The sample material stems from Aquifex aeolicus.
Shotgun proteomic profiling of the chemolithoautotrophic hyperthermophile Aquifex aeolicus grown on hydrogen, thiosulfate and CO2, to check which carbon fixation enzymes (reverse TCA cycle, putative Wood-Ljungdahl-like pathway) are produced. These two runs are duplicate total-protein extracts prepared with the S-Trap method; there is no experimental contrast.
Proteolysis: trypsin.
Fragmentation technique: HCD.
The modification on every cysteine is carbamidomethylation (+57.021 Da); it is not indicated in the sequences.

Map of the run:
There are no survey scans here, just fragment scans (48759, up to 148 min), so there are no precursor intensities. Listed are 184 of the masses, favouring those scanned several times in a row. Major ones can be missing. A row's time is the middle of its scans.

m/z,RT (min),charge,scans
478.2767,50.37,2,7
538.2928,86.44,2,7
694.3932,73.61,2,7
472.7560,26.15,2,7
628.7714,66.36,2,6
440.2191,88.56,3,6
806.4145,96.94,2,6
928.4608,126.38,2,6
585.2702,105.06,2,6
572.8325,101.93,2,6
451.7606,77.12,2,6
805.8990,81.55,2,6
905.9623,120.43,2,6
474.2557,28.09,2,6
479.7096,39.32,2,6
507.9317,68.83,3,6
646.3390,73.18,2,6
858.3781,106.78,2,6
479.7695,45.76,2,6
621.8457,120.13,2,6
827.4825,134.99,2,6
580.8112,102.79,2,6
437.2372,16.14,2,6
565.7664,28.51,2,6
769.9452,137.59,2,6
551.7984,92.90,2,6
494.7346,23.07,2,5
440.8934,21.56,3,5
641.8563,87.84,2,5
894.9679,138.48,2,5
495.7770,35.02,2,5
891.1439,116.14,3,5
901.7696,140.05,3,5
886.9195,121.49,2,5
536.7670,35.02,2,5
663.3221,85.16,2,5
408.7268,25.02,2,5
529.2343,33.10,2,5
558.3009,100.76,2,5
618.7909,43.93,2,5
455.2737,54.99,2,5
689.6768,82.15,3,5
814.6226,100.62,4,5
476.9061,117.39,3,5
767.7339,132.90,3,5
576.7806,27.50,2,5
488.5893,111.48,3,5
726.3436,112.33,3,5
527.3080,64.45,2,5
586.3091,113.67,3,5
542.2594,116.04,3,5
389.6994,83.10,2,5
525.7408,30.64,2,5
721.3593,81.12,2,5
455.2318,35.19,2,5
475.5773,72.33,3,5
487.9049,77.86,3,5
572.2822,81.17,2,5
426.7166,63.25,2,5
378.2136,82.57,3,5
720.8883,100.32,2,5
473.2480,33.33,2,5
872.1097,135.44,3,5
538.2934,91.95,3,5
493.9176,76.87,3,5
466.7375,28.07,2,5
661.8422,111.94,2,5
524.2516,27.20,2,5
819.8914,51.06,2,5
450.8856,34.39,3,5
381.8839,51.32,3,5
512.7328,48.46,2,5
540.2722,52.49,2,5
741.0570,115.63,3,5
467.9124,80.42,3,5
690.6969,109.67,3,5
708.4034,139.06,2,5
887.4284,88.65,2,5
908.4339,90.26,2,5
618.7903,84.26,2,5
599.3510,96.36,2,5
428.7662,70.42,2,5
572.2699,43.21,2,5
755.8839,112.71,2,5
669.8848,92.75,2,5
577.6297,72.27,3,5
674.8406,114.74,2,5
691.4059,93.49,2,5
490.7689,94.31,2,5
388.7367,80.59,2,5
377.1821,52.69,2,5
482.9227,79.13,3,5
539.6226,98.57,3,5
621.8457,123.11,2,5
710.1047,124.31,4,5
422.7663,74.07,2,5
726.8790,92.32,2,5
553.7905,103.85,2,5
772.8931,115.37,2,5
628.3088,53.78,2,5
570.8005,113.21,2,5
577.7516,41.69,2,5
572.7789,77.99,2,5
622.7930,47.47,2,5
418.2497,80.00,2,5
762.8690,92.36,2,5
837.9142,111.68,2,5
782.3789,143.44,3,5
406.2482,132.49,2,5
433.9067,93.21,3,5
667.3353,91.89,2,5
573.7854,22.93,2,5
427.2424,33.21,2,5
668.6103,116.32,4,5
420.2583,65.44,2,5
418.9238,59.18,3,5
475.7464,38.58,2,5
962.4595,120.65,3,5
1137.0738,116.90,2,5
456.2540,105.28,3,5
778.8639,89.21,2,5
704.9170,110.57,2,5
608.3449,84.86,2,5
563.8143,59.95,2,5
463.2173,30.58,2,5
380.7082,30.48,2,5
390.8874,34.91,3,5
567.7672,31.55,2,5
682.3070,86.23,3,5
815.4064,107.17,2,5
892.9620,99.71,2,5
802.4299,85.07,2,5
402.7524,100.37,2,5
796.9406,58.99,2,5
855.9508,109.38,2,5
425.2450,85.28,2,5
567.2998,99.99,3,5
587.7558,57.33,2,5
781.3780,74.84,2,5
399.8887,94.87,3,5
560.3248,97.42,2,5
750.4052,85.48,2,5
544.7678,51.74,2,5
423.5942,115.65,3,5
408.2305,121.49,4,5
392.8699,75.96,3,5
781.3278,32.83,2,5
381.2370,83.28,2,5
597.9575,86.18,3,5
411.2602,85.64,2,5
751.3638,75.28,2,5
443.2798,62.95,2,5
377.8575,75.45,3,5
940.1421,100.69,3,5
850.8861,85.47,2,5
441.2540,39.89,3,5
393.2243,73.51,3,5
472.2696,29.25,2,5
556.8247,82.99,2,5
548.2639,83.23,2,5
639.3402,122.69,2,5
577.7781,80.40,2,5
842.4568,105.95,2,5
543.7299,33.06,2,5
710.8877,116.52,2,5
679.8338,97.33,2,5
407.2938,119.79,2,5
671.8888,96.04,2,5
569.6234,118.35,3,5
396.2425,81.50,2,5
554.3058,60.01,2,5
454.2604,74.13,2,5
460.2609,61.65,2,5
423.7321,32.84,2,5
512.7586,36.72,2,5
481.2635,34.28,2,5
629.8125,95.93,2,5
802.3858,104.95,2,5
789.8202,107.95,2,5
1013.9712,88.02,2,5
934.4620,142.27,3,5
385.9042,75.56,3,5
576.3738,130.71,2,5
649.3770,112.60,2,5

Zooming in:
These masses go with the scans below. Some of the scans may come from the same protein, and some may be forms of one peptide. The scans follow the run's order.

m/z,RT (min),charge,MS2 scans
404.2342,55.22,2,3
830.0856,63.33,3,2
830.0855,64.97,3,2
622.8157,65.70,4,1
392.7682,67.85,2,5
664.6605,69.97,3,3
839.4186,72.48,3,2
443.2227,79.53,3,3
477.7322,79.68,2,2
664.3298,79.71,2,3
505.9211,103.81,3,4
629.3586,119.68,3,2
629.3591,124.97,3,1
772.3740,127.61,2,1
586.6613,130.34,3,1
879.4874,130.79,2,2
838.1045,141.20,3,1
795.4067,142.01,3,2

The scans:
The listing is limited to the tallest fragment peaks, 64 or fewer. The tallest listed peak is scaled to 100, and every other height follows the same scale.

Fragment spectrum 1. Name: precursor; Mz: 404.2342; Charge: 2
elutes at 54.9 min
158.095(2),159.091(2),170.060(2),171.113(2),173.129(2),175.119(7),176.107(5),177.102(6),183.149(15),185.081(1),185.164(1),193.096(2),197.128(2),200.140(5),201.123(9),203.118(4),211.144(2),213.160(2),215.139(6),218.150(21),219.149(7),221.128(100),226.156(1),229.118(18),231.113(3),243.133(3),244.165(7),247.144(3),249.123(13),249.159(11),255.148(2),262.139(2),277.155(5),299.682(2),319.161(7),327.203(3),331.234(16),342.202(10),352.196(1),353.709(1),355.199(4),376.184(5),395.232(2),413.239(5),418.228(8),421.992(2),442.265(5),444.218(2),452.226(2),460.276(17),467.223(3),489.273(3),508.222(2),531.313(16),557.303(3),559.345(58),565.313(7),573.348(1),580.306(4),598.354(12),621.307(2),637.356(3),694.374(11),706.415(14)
Peaks accounted for: 218.15 y2 +AK | 331.23 y3 +I | 460.28 y4 +E | 559.35 y5 +V | 706.42 y6 +F | 353.71 y6(2+) | 249.12 b2 +TF | 200.14 y2-H2O | 201.12 y2-NH3 | 442.27 y4-H2O | 231.11 b2-H2O | 221.13 a2 | 395.23 precursor-H2O(2+) | 215.14 int(EI-CO) | 219.15 int(FV-CO) | 229.12 int(VE) | 243.13 int(EI) | 247.14 int(FV) | 342.20 int(VEI) | 376.18 int(FVE) | 413.24 int(VEIA) | 489.27 int(FVEI)
Call: TFVEIAK [0.99]

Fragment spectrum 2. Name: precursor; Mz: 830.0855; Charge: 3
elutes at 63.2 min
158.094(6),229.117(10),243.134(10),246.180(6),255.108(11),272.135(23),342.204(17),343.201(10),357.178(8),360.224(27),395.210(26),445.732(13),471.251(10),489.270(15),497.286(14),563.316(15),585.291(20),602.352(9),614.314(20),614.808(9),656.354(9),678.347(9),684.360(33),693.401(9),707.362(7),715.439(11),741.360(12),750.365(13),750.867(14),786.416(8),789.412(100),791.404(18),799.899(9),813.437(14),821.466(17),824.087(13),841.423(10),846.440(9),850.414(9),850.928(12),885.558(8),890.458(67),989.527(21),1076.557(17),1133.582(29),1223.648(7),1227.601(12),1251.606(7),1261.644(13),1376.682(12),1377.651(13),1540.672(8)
Peaks accounted for: 563.32 y5 | 789.41 y7 +PE | 395.21 y7(2+) | 890.46 y8 +T | 445.73 y8(2+) | 989.53 y9 +V | 1076.56 y10 +S | 1133.58 y11 +G | 1261.64 y12 +Q | 1376.68 y13 +D | 707.36 y19(3+) | 272.14 b2 +DR | 497.29 b4 +PK | 693.40 b6 +PV | 821.47 b7 +Q | 1227.60 b10 +QYD | 614.31 b10(2+) | 678.35 b11(2+) +Q | 750.37 b13(2+) +GS | 799.90 b14(2+) +V | 850.41 b15(2+) +T | 158.09 y1-NH3 | 255.11 b2-NH3 | 741.36 b13-H2O(2+) | 841.42 b15-H2O(2+) | 824.09 precursor-H2O(3+) | 750.87 b13(2+) iso1
Call: DRPKPVQQYDQGSVTPETTVSR [0.99]

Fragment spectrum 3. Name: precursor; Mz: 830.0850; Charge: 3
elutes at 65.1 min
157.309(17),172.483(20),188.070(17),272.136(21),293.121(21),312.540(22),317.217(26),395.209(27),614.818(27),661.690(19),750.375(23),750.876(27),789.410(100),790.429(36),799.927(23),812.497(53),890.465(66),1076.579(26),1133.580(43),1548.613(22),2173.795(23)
Same precursor as scan 2, but 2 min later. Shared peaks include that scan's b2, b13(2+), y7, y7(2+), y8, y10 and y11.
Peaks accounted for: 789.41 y7 | 395.21 y7(2+) | 890.47 y8 +T | 1076.58 y10 +SV | 1133.58 y11 +G | 272.14 b2 +DR | 750.38 b13(2+) | 750.88 b13(2+) iso1
Call: DRPKPVQQYDQGSVTPETTVSR [0.90]

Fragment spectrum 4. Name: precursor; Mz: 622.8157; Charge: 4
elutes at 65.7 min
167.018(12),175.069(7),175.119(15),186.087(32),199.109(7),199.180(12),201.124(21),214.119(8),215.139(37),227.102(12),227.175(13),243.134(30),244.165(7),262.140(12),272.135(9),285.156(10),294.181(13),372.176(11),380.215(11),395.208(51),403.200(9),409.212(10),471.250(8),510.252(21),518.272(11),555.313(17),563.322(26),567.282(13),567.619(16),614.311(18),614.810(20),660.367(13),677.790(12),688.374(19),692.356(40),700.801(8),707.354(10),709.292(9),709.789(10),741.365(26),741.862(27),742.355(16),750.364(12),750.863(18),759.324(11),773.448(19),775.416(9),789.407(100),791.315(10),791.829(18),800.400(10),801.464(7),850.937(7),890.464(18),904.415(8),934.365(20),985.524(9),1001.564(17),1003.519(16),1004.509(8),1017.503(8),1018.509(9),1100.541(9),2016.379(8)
Same neutral mass as scan 3, in a different charge state. Shared peaks include scan 3's b2, b13(2+), y7, y7(2+) and y8.
Peaks accounted for: 175.12 y1 +R | 692.36 y6 | 789.41 y7 +P | 395.21 y7(2+) | 890.46 y8 +T | 707.35 y19(3+) | 272.14 b2 +DR | 614.31 b10(2+) | 750.36 b13(2+) +QGS | 1100.54 y20-NH3(2+) | 741.37 b13-H2O(2+) | 614.81 b10(2+) iso1 | 741.86 b13-H2O(2+) iso1 | 750.86 b13(2+) iso1
Call: DRPKPVQQYDQGSVTPETTVSR [0.90]

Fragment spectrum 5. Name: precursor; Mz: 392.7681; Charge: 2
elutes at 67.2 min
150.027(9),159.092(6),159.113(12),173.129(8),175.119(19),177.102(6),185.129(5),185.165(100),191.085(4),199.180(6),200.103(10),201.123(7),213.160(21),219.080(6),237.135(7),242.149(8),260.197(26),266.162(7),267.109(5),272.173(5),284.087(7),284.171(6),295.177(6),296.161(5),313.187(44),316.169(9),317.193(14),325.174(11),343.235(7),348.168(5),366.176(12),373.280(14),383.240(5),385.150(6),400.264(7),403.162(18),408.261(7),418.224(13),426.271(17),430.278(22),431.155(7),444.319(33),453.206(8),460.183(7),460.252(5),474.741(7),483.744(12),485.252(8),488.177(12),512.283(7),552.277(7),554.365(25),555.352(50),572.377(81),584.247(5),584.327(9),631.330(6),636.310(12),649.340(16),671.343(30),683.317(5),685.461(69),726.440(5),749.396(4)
Peaks accounted for: 260.20 y2 +LK | 373.28 y3 +L | 444.32 y4 +A | 572.38 y5 +Q | 685.46 y6 +L | 343.24 y6(2+) | 213.16 b2 +VL | 555.35 y5-NH3 | 185.17 a2 | 185.13 int(AL) | 200.10 int(QA) | 242.15 int(LQ) | 313.19 int(LQA) | 426.27 int(LQAL)
Call: VLQALLK [0.99]

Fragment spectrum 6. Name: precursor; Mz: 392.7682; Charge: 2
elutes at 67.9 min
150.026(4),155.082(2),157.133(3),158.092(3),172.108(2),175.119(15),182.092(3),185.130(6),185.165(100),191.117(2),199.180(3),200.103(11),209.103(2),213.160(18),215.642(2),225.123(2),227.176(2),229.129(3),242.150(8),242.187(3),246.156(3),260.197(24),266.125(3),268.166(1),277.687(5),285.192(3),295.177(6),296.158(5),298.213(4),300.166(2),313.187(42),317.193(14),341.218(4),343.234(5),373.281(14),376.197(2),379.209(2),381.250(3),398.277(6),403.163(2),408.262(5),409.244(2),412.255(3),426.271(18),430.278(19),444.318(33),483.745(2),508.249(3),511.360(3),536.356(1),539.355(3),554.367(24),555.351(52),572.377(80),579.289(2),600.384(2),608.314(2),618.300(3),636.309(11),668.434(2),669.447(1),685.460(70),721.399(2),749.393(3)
The same precursor as scan 5. Recurring here: that scan's b2, y2, y3, y4, y5, y6 and y6(2+).
Peaks accounted for: 260.20 y2 +LK | 373.28 y3 +L | 444.32 y4 +A | 572.38 y5 +Q | 685.46 y6 +L | 343.23 y6(2+) | 213.16 b2 +VL | 341.22 b3 +Q | 412.26 b4 +A | 242.19 y2-H2O | 555.35 y5-NH3 | 668.43 y6-NH3 | 185.17 a2 | 157.13 int(AL-CO) | 172.11 int(QA-CO) | 185.13 int(AL) | 199.18 int(LL-CO) | 200.10 int(QA) | 227.18 int(LL) | 242.15 int(LQ) | 298.21 int(ALL) | 313.19 int(LQA) | 426.27 int(LQAL)
Call: VLQALLK [0.99]

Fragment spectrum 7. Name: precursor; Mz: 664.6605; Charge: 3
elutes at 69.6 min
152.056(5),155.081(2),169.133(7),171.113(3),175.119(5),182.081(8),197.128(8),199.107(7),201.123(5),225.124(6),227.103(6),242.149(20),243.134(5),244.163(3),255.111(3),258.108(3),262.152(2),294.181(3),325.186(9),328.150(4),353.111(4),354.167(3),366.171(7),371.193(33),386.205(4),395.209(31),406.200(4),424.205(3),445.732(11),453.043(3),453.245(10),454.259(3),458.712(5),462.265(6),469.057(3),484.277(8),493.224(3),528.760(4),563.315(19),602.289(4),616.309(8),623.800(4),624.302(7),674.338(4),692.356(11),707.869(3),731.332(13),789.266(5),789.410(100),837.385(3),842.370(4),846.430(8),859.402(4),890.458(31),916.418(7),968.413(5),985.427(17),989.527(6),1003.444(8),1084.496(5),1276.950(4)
Against scan 3, this peptide measures about 496.27 Da lighter. Recurring here: scan 3's y7, y7(2+) and y8.
Peaks accounted for: 175.12 y1 +R | 262.15 y2 +S | 462.27 y4 +TV | 563.32 y5 +T | 692.36 y6 +E | 789.41 y7 +P | 395.21 y7(2+) | 890.46 y8 +T | 445.73 y8(2+) | 989.53 y9 +V | 197.13 b2 +PV | 325.19 b3 +Q | 453.25 b4 +Q | 616.31 b5 +Y | 731.33 b6 +D | 859.40 b7 +Q | 916.42 b8 +G | 1003.44 b9 +S | 386.21 y7-H2O(2+) | 842.37 b7-NH3 | 985.43 b9-H2O | 1084.50 b10-H2O | 169.13 a2 | 171.11 int(TP-CO) | 199.11 int(TP) | 201.12 int(VT) | 227.10 int(PE) | 328.15 int(TPE)
Call: PVQQYDQGSVTPETTVSR [0.99]

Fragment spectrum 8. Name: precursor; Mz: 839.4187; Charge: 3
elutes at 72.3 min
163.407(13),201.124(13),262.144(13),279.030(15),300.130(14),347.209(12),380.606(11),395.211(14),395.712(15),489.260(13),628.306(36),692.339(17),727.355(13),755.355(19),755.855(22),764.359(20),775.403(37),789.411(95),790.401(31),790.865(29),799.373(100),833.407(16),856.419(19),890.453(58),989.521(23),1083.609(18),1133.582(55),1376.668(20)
Peaks accounted for: 789.41 y7 | 395.21 y7(2+) | 890.45 y8 +T | 989.52 y9 +V | 1133.58 y11 +GS | 1376.67 y13 +DQ | 300.13 b2 +(+27.99)-DR | 489.26 b8(2+) | 628.31 b10(2+) +YD | 692.34 b11(2+) +Q | 764.36 b13(2+) +GS | 755.36 b13-H2O(2+) | 755.86 b13-NH3(2+) | 833.41 precursor-H2O(3+) | 201.12 int(VT)
Call: (+27.99)-DRPKPVQQYDQGSVTPETTVSR [0.35]

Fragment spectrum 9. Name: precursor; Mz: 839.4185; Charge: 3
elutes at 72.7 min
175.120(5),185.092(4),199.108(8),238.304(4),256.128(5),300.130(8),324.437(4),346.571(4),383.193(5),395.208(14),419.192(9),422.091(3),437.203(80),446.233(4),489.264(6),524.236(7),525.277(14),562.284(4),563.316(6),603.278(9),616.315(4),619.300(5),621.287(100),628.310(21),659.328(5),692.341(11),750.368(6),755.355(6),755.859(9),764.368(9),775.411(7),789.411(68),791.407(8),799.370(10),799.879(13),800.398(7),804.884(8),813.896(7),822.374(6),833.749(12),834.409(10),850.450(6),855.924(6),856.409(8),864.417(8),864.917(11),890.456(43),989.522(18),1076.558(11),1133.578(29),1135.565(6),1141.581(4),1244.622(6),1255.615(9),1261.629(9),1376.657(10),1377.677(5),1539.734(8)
Against scan 2, the neutral mass is about 28.00 Da heavier. The peaks in common include scan 2's y7, y7(2+), y8, y9, y10, y11, y12 and y13. Moved by the same mass, divided by the ion's charge: that scan's b2 to 300.13, b4 to 525.28, b10 to 1255.62, b10(2+) to 628.31, b11(2+) to 692.34.
Peaks accounted for: 175.12 y1 +R | 563.32 y5 | 789.41 y7 +PE | 395.21 y7(2+) | 890.46 y8 +T | 989.52 y9 +V | 1076.56 y10 +S | 1133.58 y11 +G | 1261.63 y12 +Q | 1376.66 y13 +D | 1539.73 y14 +Y | 834.41 y15(2+) +Q | 300.13 b2 +(+27.99)-DR | 525.28 b4 +PK | 489.26 b8(2+) | 1255.62 b10 +YD | 628.31 b10(2+) | 692.34 b11(2+) +Q | 764.37 b13(2+) +GS | 813.90 b14(2+) +V | 864.42 b15(2+) +T | 1244.62 y12-NH3 | 562.28 b9-NH3(2+) | 619.30 b10-H2O(2+) | 755.36 b13-H2O(2+) | 755.86 b13-NH3(2+) | 804.88 b14-H2O(2+) | 855.92 b15-NH3(2+) | 833.75 precursor-NH3(3+) | 199.11 int(TP) | 864.92 b15(2+) iso1
Call: (+27.99)-DRPKPVQQYDQGSVTPETTVSR [0.75]

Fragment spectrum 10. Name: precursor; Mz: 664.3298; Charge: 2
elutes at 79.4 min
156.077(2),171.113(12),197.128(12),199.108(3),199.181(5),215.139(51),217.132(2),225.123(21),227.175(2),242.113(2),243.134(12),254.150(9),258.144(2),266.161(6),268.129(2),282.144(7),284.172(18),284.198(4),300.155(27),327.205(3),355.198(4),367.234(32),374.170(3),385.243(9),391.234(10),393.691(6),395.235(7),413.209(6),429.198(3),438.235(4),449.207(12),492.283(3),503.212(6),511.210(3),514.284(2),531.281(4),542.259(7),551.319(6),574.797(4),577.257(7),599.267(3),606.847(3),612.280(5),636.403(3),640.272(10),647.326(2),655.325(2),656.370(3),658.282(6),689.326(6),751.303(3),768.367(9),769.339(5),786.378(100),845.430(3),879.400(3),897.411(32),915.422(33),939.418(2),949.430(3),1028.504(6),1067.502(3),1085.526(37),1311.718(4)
Peaks accounted for: 284.17 y2 +HK | 542.26 y4 +EE | 689.33 y5 +F | 786.38 y6 +P | 393.69 y6(2+) | 915.42 y7 +E | 1028.50 y8 +I | 1085.53 y9 +G | 243.13 b2 +EL | 300.16 b3 +G | 266.16 y2-H2O | 768.37 y6-H2O | 897.41 y7-H2O | 449.21 y7-H2O(2+) | 225.12 b2-H2O | 282.14 b3-H2O | 215.14 a2 | 655.33 precursor-H2O(2+) | 171.11 int(LG) | 284.20 int(LGI) | 374.17 int(EPF) | 503.21 int(EPFE) | 640.27 int(PFEEH)
Call: ELGIEPFEEHK [0.99]

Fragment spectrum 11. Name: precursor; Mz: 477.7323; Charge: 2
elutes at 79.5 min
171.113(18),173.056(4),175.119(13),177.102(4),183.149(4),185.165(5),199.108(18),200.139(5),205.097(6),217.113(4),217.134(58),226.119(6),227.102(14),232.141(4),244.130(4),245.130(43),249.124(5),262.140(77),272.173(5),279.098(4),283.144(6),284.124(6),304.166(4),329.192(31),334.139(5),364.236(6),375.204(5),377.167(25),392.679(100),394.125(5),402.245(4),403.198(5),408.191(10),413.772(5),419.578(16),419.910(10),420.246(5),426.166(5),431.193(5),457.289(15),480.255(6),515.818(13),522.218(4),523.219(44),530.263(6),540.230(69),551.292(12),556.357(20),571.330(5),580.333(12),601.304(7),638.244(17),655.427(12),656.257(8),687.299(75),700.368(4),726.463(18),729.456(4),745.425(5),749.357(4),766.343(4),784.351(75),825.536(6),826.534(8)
Peaks accounted for: 262.14 y2 +DK | 377.17 y3 +D | 540.23 y4 +Y | 687.30 y5 +F | 784.35 y6 +P | 392.68 y6(2+) | 171.11 b2 +GI | 244.13 y2-H2O | 522.22 y4-H2O | 766.34 y6-H2O | 217.13 int(PF-CO) | 245.13 int(PF) | 279.10 int(YD) | 394.13 int(YDD) | 408.19 int(PFY) | 426.17 int(FYD) | 523.22 int(PFYD) | 638.24 int(PFYDD)
Call: GIPFYDDK [0.99]
Likely also present: GDPEGFVAVVKPGR, 3+, precursor 476.59. Ions: 173.06 b2 | 175.12 y1 | 232.14 y2 | 329.19 y3 | 457.29 y4 | 556.36 y5 | 655.43 y6 | 726.46 y7 | 825.54 y8

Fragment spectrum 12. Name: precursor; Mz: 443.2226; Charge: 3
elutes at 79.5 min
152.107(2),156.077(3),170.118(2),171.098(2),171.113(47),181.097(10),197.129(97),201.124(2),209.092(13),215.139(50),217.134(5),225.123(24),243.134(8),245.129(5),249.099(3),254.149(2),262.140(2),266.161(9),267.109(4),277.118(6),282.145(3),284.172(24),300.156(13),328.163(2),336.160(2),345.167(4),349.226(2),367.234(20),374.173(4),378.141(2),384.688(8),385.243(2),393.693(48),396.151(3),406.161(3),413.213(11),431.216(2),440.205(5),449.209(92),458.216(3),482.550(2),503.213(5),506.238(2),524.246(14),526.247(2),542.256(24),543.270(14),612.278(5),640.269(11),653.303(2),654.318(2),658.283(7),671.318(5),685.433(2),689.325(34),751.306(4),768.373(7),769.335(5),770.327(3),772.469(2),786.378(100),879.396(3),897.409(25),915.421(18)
Same neutral mass as scan 10, at another charge and at about the same time. The peaks in common include scan 10's b2, b3, y2, y4, y5, y6, y6(2+) and y7.
Peaks accounted for: 284.17 y2 +HK | 413.21 y3 +E | 542.26 y4 +E | 689.33 y5 +F | 345.17 y5(2+) | 786.38 y6 +P | 393.69 y6(2+) | 915.42 y7 +E | 458.22 y7(2+) | 543.27 y9(2+) +GI | 243.13 b2 +EL | 300.16 b3 +G | 266.16 y2-H2O | 524.25 y4-H2O | 671.32 y5-H2O | 336.16 y5-H2O(2+) | 768.37 y6-H2O | 384.69 y6-H2O(2+) | 897.41 y7-H2O | 449.21 y7-H2O(2+) | 506.24 y8-NH3(2+) | 225.12 b2-H2O | 282.15 b3-H2O | 215.14 a2 | 171.11 int(LG) | 217.13 int(PF-CO) | 245.13 int(PF) | 249.10 int(EH-H2O) | 267.11 int(EH) | 277.12 int(FE) | 374.17 int(EPF) | 378.14 int(EEH-H2O) | 396.15 int(EEH) | 406.16 int(FEE) | 503.21 int(EPFE) | 640.27 int(PFEEH)
Call: ELGIEPFEEHK [0.99]

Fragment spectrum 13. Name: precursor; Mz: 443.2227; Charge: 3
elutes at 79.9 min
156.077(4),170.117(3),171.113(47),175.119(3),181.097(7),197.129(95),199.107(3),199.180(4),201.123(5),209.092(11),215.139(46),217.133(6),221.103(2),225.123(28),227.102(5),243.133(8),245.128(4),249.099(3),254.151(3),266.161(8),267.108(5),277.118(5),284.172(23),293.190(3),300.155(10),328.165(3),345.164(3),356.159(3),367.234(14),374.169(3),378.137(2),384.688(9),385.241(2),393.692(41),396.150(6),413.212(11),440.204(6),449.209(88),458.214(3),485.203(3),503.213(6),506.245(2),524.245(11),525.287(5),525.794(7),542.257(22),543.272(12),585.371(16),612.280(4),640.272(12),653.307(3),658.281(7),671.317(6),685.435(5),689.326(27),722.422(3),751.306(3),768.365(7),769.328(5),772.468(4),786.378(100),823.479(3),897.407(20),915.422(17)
Same precursor as scan 12 and at about the same time. The peaks in common include that scan's y4, y5, y5(2+), y6, y6(2+), y7, y7(2+) and y9(2+).
Peaks accounted for: 284.17 y2 +HK | 413.21 y3 +E | 542.26 y4 +E | 689.33 y5 +F | 345.16 y5(2+) | 786.38 y6 +P | 393.69 y6(2+) | 915.42 y7 +E | 458.21 y7(2+) | 543.27 y9(2+) +GI | 243.13 b2 +EL | 300.16 b3 +G | 266.16 y2-H2O | 524.25 y4-H2O | 671.32 y5-H2O | 768.37 y6-H2O | 384.69 y6-H2O(2+) | 897.41 y7-H2O | 449.21 y7-H2O(2+) | 506.25 y8-NH3(2+) | 225.12 b2-H2O | 215.14 a2 | 171.11 int(LG) | 199.11 int(EP-CO) | 209.09 int(EP-H2O) | 217.13 int(PF-CO) | 227.10 int(EP) | 245.13 int(PF) | 249.10 int(EH-H2O) | 267.11 int(EH) | 277.12 int(FE) | 356.16 int(EPF-H2O) | 374.17 int(EPF) | 396.15 int(EEH) | 503.21 int(EPFE) | 640.27 int(PFEEH)
Call: ELGIEPFEEHK [0.99]

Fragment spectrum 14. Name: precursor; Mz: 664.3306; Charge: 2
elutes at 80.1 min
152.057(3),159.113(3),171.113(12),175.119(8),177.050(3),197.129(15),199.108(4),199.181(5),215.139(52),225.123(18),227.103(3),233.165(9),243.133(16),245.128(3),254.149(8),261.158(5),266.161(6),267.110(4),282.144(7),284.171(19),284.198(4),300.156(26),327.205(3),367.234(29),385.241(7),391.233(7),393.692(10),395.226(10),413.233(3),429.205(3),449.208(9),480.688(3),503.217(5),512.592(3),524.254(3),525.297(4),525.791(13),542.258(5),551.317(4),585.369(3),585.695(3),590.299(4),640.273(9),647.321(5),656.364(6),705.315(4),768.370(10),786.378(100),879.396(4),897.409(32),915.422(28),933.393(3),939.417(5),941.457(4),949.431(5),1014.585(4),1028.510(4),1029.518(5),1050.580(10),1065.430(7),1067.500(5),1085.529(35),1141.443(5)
Same neutral mass as scan 13, in a different charge state and at about the same time. Recurring here: that scan's b2, b3, y2, y4, y6, y6(2+) and y7.
Peaks accounted for: 284.17 y2 +HK | 542.26 y4 +EE | 786.38 y6 +PF | 393.69 y6(2+) | 915.42 y7 +E | 1028.51 y8 +I | 1085.53 y9 +G | 243.13 b2 +EL | 300.16 b3 +G | 266.16 y2-H2O | 768.37 y6-H2O | 897.41 y7-H2O | 449.21 y7-H2O(2+) | 225.12 b2-H2O | 282.14 b3-H2O | 395.23 b4-H2O | 215.14 a2 | 171.11 int(LG) | 199.11 int(EP-CO) | 227.10 int(EP) | 245.13 int(PF) | 267.11 int(EH) | 284.20 int(LGI) | 503.22 int(EPFE) | 640.27 int(PFEEH)
Call: ELGIEPFEEHK [0.99]

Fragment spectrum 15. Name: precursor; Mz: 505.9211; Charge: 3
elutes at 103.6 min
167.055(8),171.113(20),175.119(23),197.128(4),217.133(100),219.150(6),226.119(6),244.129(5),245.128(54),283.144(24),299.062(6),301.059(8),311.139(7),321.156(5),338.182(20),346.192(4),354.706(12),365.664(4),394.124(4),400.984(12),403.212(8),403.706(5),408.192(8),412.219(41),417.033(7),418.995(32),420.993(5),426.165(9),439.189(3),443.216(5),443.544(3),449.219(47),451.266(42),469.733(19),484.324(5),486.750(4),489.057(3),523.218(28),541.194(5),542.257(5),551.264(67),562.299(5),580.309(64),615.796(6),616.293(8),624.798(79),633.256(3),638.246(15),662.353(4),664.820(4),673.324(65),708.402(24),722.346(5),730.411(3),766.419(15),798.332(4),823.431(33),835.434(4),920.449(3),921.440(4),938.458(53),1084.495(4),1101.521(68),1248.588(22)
Relative to scan 11, this peptide measures about 561.29 Da heavier. Recurring here: scan 11's b2. Shifted by that mass, divided by the ion's charge: that scan's y2 to 823.43 (y6 here), y3 to 938.46 (y7 here), y4 to 1101.52 (y8 here), y5 to 1248.59 (y9 here), y6(2+) to 673.32 (y10(2+) here).
Peaks accounted for: 175.12 y1 +R | 338.18 y2 +Y | 451.27 y3 +L | 580.31 y4 +E | 708.40 y5 +K | 354.71 y5(2+) | 823.43 y6 +D | 412.22 y6(2+) | 938.46 y7 +D | 469.73 y7(2+) | 1101.52 y8 +Y | 551.26 y8(2+) | 1248.59 y9 +F | 624.80 y9(2+) | 673.32 y10(2+) +P | 449.22 y10(3+) | 171.11 b2 +GI | 321.16 y2-NH3 | 562.30 y4-H2O | 346.19 y5-NH3(2+) | 403.21 y6-H2O(2+) | 403.71 y6-NH3(2+) | 920.45 y7-H2O | 921.44 y7-NH3 | 1084.50 y8-NH3 | 542.26 y8-H2O(2+) | 615.80 y9-H2O(2+) | 217.13 int(PF-CO) | 244.13 int(DK) | 245.13 int(PF) | 283.14 int(FY-CO) | 311.14 int(FY) | 394.12 int(YDD) | 408.19 int(PFY) | 426.17 int(FYD) | 523.22 int(PFYD) | 541.19 int(FYDD) | 638.25 int(PFYDD) | 616.29 y9-H2O(2+) iso1
Call: GIPFYDDKELYR [0.99]

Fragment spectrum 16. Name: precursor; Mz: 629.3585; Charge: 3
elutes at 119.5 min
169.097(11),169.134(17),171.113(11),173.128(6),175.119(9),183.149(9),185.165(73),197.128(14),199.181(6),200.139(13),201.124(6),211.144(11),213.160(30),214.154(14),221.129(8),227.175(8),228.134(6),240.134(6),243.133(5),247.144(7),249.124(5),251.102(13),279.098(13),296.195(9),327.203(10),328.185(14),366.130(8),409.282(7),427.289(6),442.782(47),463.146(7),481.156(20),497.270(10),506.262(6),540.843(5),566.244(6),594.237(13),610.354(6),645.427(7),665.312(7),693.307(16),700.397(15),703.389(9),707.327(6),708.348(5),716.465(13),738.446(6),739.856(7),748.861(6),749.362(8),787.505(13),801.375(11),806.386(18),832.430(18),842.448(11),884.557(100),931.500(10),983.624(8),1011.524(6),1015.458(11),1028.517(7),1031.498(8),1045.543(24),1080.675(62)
Peaks accounted for: 645.43 y6 | 716.47 y7 +A | 787.51 y8 +A | 884.56 y9 +P | 442.78 y9(2+) | 983.62 y10 +V | 1080.68 y11 +P | 540.84 y11(2+) | 213.16 b2 +IV | 328.19 b3 +D | 693.31 b6 +YSD | 806.39 b7 +L | 185.17 a2 | 665.31 a6 | 169.10 int(PA) | 169.13 int(PV-CO) | 171.11 int(GI) | 183.15 int(LP-CO) | 197.13 int(PV) | 199.18 int(II-CO) | 211.14 int(LP) | 227.18 int(II) | 240.13 int(PAA) | 251.10 int(YS) | 279.10 int(DY) | 366.13 int(DYS) | 481.16 int(DYSD) | 497.27 int(PAASGI)
Call: IVDYSDLPVPAASGIIKK [0.99]

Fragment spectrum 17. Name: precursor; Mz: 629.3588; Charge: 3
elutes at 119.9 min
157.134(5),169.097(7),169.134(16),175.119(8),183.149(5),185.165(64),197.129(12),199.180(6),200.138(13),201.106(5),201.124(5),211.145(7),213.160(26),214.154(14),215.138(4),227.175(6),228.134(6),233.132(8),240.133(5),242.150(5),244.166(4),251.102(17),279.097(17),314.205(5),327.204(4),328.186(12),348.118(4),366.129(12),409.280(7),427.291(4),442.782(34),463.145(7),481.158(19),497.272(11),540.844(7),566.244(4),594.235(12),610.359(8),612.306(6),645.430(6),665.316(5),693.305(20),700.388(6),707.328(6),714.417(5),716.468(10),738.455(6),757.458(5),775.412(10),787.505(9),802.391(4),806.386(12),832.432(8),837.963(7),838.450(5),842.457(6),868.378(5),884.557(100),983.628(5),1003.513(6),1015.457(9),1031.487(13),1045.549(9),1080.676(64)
The same precursor as scan 16 and at about the same time. Shared peaks include that scan's y6, y7, y8, y9, y9(2+), y10, y11 and y11(2+).
Peaks accounted for: 645.43 y6 | 716.47 y7 +A | 787.51 y8 +A | 884.56 y9 +P | 442.78 y9(2+) | 983.63 y10 +V | 1080.68 y11 +P | 540.84 y11(2+) | 213.16 b2 +IV | 328.19 b3 +D | 693.31 b6 +YSD | 806.39 b7 +L | 185.17 a2 | 665.32 a6 | 169.10 int(PA) | 169.13 int(PV-CO) | 183.15 int(LP-CO) | 197.13 int(PV) | 199.18 int(II-CO) | 211.15 int(LP) | 227.18 int(II) | 240.13 int(PAA) | 251.10 int(YS) | 279.10 int(DY) | 348.12 int(DYS-H2O) | 366.13 int(DYS) | 481.16 int(DYSD) | 497.27 int(PAASGI)
Call: IVDYSDLPVPAASGIIKK [0.99]

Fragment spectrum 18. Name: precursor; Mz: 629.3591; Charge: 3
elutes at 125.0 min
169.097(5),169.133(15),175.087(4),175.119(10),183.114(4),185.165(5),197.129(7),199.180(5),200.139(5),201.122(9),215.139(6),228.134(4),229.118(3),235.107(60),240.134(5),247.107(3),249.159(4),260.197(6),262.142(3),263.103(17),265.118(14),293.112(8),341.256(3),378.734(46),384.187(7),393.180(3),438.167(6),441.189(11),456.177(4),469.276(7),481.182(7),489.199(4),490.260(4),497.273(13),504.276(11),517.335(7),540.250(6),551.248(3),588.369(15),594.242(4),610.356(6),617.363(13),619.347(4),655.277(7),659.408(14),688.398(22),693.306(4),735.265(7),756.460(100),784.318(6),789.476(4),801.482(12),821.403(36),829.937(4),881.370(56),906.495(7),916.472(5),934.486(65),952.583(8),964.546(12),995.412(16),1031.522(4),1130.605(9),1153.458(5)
Peaks accounted for: 260.20 y2 +IK | 517.34 y5 +SGI | 588.37 y6 +A | 659.41 y7 +A | 756.46 y8 +P | 378.73 y8(2+) | 952.58 y10 +PV | 341.26 b3 +KIV | 619.35 b5 +DY | 821.40 b7 +SD | 934.49 b8 +L | 1130.61 b10 +PV | 916.47 b8-H2O | 906.50 a8 | 169.10 int(PA) | 169.13 int(PV-CO) | 197.13 int(PV) | 201.12 int(DL-CO) | 229.12 int(DL) | 240.13 int(PAA) | 384.19 int(PAASG) | 497.27 int(PAASGI)
Call: KIVDYSDLPVPAASGIIK [0.99]

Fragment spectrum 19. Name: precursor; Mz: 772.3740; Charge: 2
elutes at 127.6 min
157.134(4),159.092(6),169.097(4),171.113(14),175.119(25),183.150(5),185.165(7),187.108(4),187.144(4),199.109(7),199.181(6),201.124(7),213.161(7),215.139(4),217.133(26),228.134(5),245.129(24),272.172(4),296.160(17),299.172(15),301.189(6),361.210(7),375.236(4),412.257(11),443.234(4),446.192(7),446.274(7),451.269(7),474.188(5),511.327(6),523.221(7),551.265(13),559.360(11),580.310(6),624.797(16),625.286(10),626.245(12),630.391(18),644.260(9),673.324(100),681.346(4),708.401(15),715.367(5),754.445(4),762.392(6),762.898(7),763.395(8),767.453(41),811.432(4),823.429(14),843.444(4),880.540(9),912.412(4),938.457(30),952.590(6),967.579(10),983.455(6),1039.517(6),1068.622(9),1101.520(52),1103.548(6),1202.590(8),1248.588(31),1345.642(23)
Against scan 15, the neutral mass is about 27.99 Da heavier. Shared peaks include scan 15's y5, y6, y7, y8, y8(2+), y9, y9(2+) and y10(2+). Shifted by that mass: scan 15's b2 to 199.11.
Peaks accounted for: 175.12 y1 +R | 451.27 y3 +LY | 580.31 y4 +E | 708.40 y5 +K | 823.43 y6 +D | 938.46 y7 +D | 1101.52 y8 +Y | 551.27 y8(2+) | 1248.59 y9 +F | 624.80 y9(2+) | 1345.64 y10 +P | 673.32 y10(2+) | 199.11 b2 +(+27.99)-GI | 296.16 b3 +P | 171.11 a2 | 217.13 int(PF-CO) | 245.13 int(PF) | 523.22 int(PFYD)
Call: (+27.99)-GIPFYDDKELYR [0.85]

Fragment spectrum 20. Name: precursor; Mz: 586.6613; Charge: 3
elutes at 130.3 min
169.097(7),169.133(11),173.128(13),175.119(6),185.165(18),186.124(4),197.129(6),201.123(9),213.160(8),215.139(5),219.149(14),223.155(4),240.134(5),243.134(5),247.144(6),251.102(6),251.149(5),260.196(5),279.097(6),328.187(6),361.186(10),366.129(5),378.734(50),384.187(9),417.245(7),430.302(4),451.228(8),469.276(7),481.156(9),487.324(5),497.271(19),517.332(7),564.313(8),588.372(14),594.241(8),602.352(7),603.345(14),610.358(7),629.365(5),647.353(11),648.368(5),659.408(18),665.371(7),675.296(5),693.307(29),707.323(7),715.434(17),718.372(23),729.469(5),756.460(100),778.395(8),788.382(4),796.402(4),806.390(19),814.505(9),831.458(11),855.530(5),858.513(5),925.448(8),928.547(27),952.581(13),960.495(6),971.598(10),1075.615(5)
Compared with scan 16, this peptide measures about 128.09 Da lighter. Recurring here: that scan's b2, b3, b6 and b7. Shifted by that mass, divided by the ion's charge: scan 16's y6 to 517.33 (y5 here), y7 to 588.37 (y6 here), y8 to 659.41 (y7 here), y9 to 756.46 (y8 here), y9(2+) to 378.73 (y8(2+) here).
Peaks accounted for: 260.20 y2 +IK | 430.30 y4 +GI | 517.33 y5 +S | 588.37 y6 +A | 659.41 y7 +A | 756.46 y8 +P | 378.73 y8(2+) | 855.53 y9 +V | 952.58 y10 +P | 213.16 b2 +IV | 328.19 b3 +D | 693.31 b6 +YSD | 806.39 b7 +L | 675.30 b6-H2O | 788.38 b7-H2O | 185.17 a2 | 778.40 a7 | 169.10 int(PA) | 169.13 int(PV-CO) | 197.13 int(PV) | 240.13 int(PAA) | 251.10 int(YS) | 279.10 int(DY) | 366.13 int(DYS) | 384.19 int(PAASG) | 481.16 int(DYSD) | 497.27 int(PAASGI)
Call: IVDYSDLPVPAASGIIK [0.99]
Likely also present: HIEAITMEIDSVIER, 3+, precursor 585.97. Ions: 175.12 y1 | 251.15 b2 | 417.25 y3 | 451.23 b4 | 564.31 b5 | 603.35 y5 | 718.37 y6 | 796.40 b7 | 831.46 y7 | 925.45 b8 | 960.50 y8

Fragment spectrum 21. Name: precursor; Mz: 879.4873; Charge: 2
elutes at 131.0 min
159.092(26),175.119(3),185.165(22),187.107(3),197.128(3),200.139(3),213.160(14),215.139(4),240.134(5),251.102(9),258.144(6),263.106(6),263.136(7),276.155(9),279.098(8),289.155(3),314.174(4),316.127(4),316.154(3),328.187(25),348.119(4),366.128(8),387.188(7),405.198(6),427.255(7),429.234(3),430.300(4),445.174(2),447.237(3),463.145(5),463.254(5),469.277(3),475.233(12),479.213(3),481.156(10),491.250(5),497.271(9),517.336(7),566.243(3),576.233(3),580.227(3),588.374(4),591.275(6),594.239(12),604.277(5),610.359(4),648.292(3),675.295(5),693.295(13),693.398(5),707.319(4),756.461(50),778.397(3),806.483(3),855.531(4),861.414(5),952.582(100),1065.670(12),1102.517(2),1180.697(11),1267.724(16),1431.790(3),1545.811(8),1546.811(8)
Same neutral mass as scan 20, in a different charge state. The peaks in common include scan 20's b2, b3, y4, y5, y6, y8, y9 and y10.
Peaks accounted for: 430.30 y4 | 517.34 y5 +S | 588.37 y6 +A | 756.46 y8 +PA | 855.53 y9 +V | 952.58 y10 +P | 1065.67 y11 +L | 1180.70 y12 +D | 1267.72 y13 +S | 1545.81 y15 +DY | 213.16 b2 +IV | 328.19 b3 +D | 491.25 b4 +Y | 675.30 b6-H2O | 185.17 a2 | 463.25 a4 | 197.13 int(PV) | 240.13 int(PAA) | 251.10 int(YS) | 258.14 int(SGI) | 279.10 int(DY) | 348.12 int(DYS-H2O) | 366.13 int(DYS) | 479.21 int(YSDL) | 481.16 int(DYSD) | 497.27 int(PAASGI) | 1546.81 y15 iso1
Call: IVDYSDLPVPAASGIIK [0.99]

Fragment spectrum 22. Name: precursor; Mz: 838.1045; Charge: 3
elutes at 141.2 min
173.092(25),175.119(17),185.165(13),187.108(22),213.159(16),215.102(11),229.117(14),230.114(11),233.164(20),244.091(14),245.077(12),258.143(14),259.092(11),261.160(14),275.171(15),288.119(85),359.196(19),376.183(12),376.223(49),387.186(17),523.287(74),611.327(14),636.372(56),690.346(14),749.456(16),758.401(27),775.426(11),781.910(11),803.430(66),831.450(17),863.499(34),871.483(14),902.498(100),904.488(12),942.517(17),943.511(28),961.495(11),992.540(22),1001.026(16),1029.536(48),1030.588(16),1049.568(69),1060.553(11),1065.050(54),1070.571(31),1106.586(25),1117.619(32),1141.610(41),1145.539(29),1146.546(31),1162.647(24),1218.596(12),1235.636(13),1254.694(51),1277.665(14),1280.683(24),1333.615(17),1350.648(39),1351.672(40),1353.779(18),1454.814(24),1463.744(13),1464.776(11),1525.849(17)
Peaks accounted for: 275.17 y2 +QK | 376.22 y3 +T | 523.29 y4 +F | 636.37 y5 +L | 749.46 y6 +I | 863.50 y7 +N | 992.54 y8 +E | 1106.59 y9 +N | 1235.64 y10 +E | 1350.65 y11 +D | 1463.74 y12 +I | 690.35 b6 | 803.43 b7 +I | 902.50 b8 +V | 1049.57 b9 +F | 1162.65 b10 +I | 258.14 y2-NH3 | 359.20 y3-NH3 | 1218.60 y10-NH3 | 185.17 int(IV-CO) | 213.16 int(IV) | 229.12 int(LD) | 230.11 int(TQ) | 233.16 int(FL-CO) | 244.09 int(EN) | 245.08 int(DE) | 261.16 int(FL)
Call: KFLDEGIVFIDENENILFTQK [0.99]
Likely also present: TADVAGDGTTTATVLAQAIFHEGLR, 3+, precursor 839.10. Ions: 173.09 b2 | 175.12 y1 | 288.12 b3 | 387.19 b4 | 611.33 y5 | 871.48 y7 | 942.52 y8 | 1070.57 y9 | 1141.61 y10 | 1254.69 y11 | 1454.81 y13 | 1525.85 y14

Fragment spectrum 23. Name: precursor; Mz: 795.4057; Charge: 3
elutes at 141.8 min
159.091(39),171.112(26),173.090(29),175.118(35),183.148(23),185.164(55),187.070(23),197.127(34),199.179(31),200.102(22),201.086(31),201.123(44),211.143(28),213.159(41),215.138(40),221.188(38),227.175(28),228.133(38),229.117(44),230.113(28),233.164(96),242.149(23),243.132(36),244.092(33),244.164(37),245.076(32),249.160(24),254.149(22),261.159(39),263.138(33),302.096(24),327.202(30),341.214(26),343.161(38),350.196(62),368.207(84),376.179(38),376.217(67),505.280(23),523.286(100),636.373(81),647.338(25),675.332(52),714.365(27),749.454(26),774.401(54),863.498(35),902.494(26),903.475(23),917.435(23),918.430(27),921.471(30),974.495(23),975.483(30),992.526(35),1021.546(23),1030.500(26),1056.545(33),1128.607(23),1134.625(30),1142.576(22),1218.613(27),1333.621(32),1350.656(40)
Against scan 22, this peptide measures about 128.10 Da lighter. The peaks in common include that scan's y3, y4, y5, y6, y7, y8 and y11. Moved by the same mass: scan 22's b7 to 675.33 (b6 here), b8 to 774.40 (b7 here), b9 to 921.47 (b8 here).
Peaks accounted for: 376.22 y3 +TQK | 523.29 y4 +F | 636.37 y5 +L | 749.45 y6 +I | 863.50 y7 +N | 992.53 y8 +E | 1350.66 y11 +DEN | 261.16 b2 +FL | 675.33 b6 | 774.40 b7 +V | 921.47 b8 +F | 505.28 y4-H2O | 1333.62 y11-NH3 | 233.16 a2 | 647.34 a6 | 302.10 int(DEG)
Call: FLDEGIVFIDENENILFTQK [0.99]

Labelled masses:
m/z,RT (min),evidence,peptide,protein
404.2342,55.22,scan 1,TFVEIAK,bpsA
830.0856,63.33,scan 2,DRPKPVQQYDQGSVTPETTVSR,bpsA
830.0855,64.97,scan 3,DRPKPVQQYDQGSVTPETTVSR,bpsA
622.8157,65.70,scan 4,DRPKPVQQYDQGSVTPETTVSR,bpsA
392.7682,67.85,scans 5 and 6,VLQALLK,bpsA
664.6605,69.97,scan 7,PVQQYDQGSVTPETTVSR,bpsA
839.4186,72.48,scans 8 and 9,(+27.99)-DRPKPVQQYDQGSVTPETTVSR (uncertain),"bpsA, if the peptide is right"
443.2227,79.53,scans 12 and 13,ELGIEPFEEHK,bpsA
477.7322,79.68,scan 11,GIPFYDDK,bpsA
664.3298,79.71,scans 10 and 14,ELGIEPFEEHK,bpsA
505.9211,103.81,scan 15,GIPFYDDKELYR,bpsA
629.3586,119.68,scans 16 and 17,IVDYSDLPVPAASGIIKK,bpsA
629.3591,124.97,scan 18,KIVDYSDLPVPAASGIIK,bpsA
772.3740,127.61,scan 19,(+27.99)-GIPFYDDKELYR,bpsA
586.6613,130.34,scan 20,IVDYSDLPVPAASGIIK,bpsA
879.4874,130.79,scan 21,IVDYSDLPVPAASGIIK,bpsA
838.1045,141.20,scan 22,KFLDEGIVFIDENENILFTQK,bpsA
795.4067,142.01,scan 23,FLDEGIVFIDENENILFTQK,bpsA

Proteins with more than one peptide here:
- Scans 1, 2, 3, 4, 5, 6, 7, 10, 11, 12, 13, 14, 15, 16, 17, 18, 19, 20, 21, 22 and 23: 12 peptides of N(4)-bis(aminopropyl)spermidine synthase (bpsA, O67635). These scans cover residues 27-33, 39-77, 84-94 and 102-142 of its 355 residues. Scans 8 and 9 may belong here too.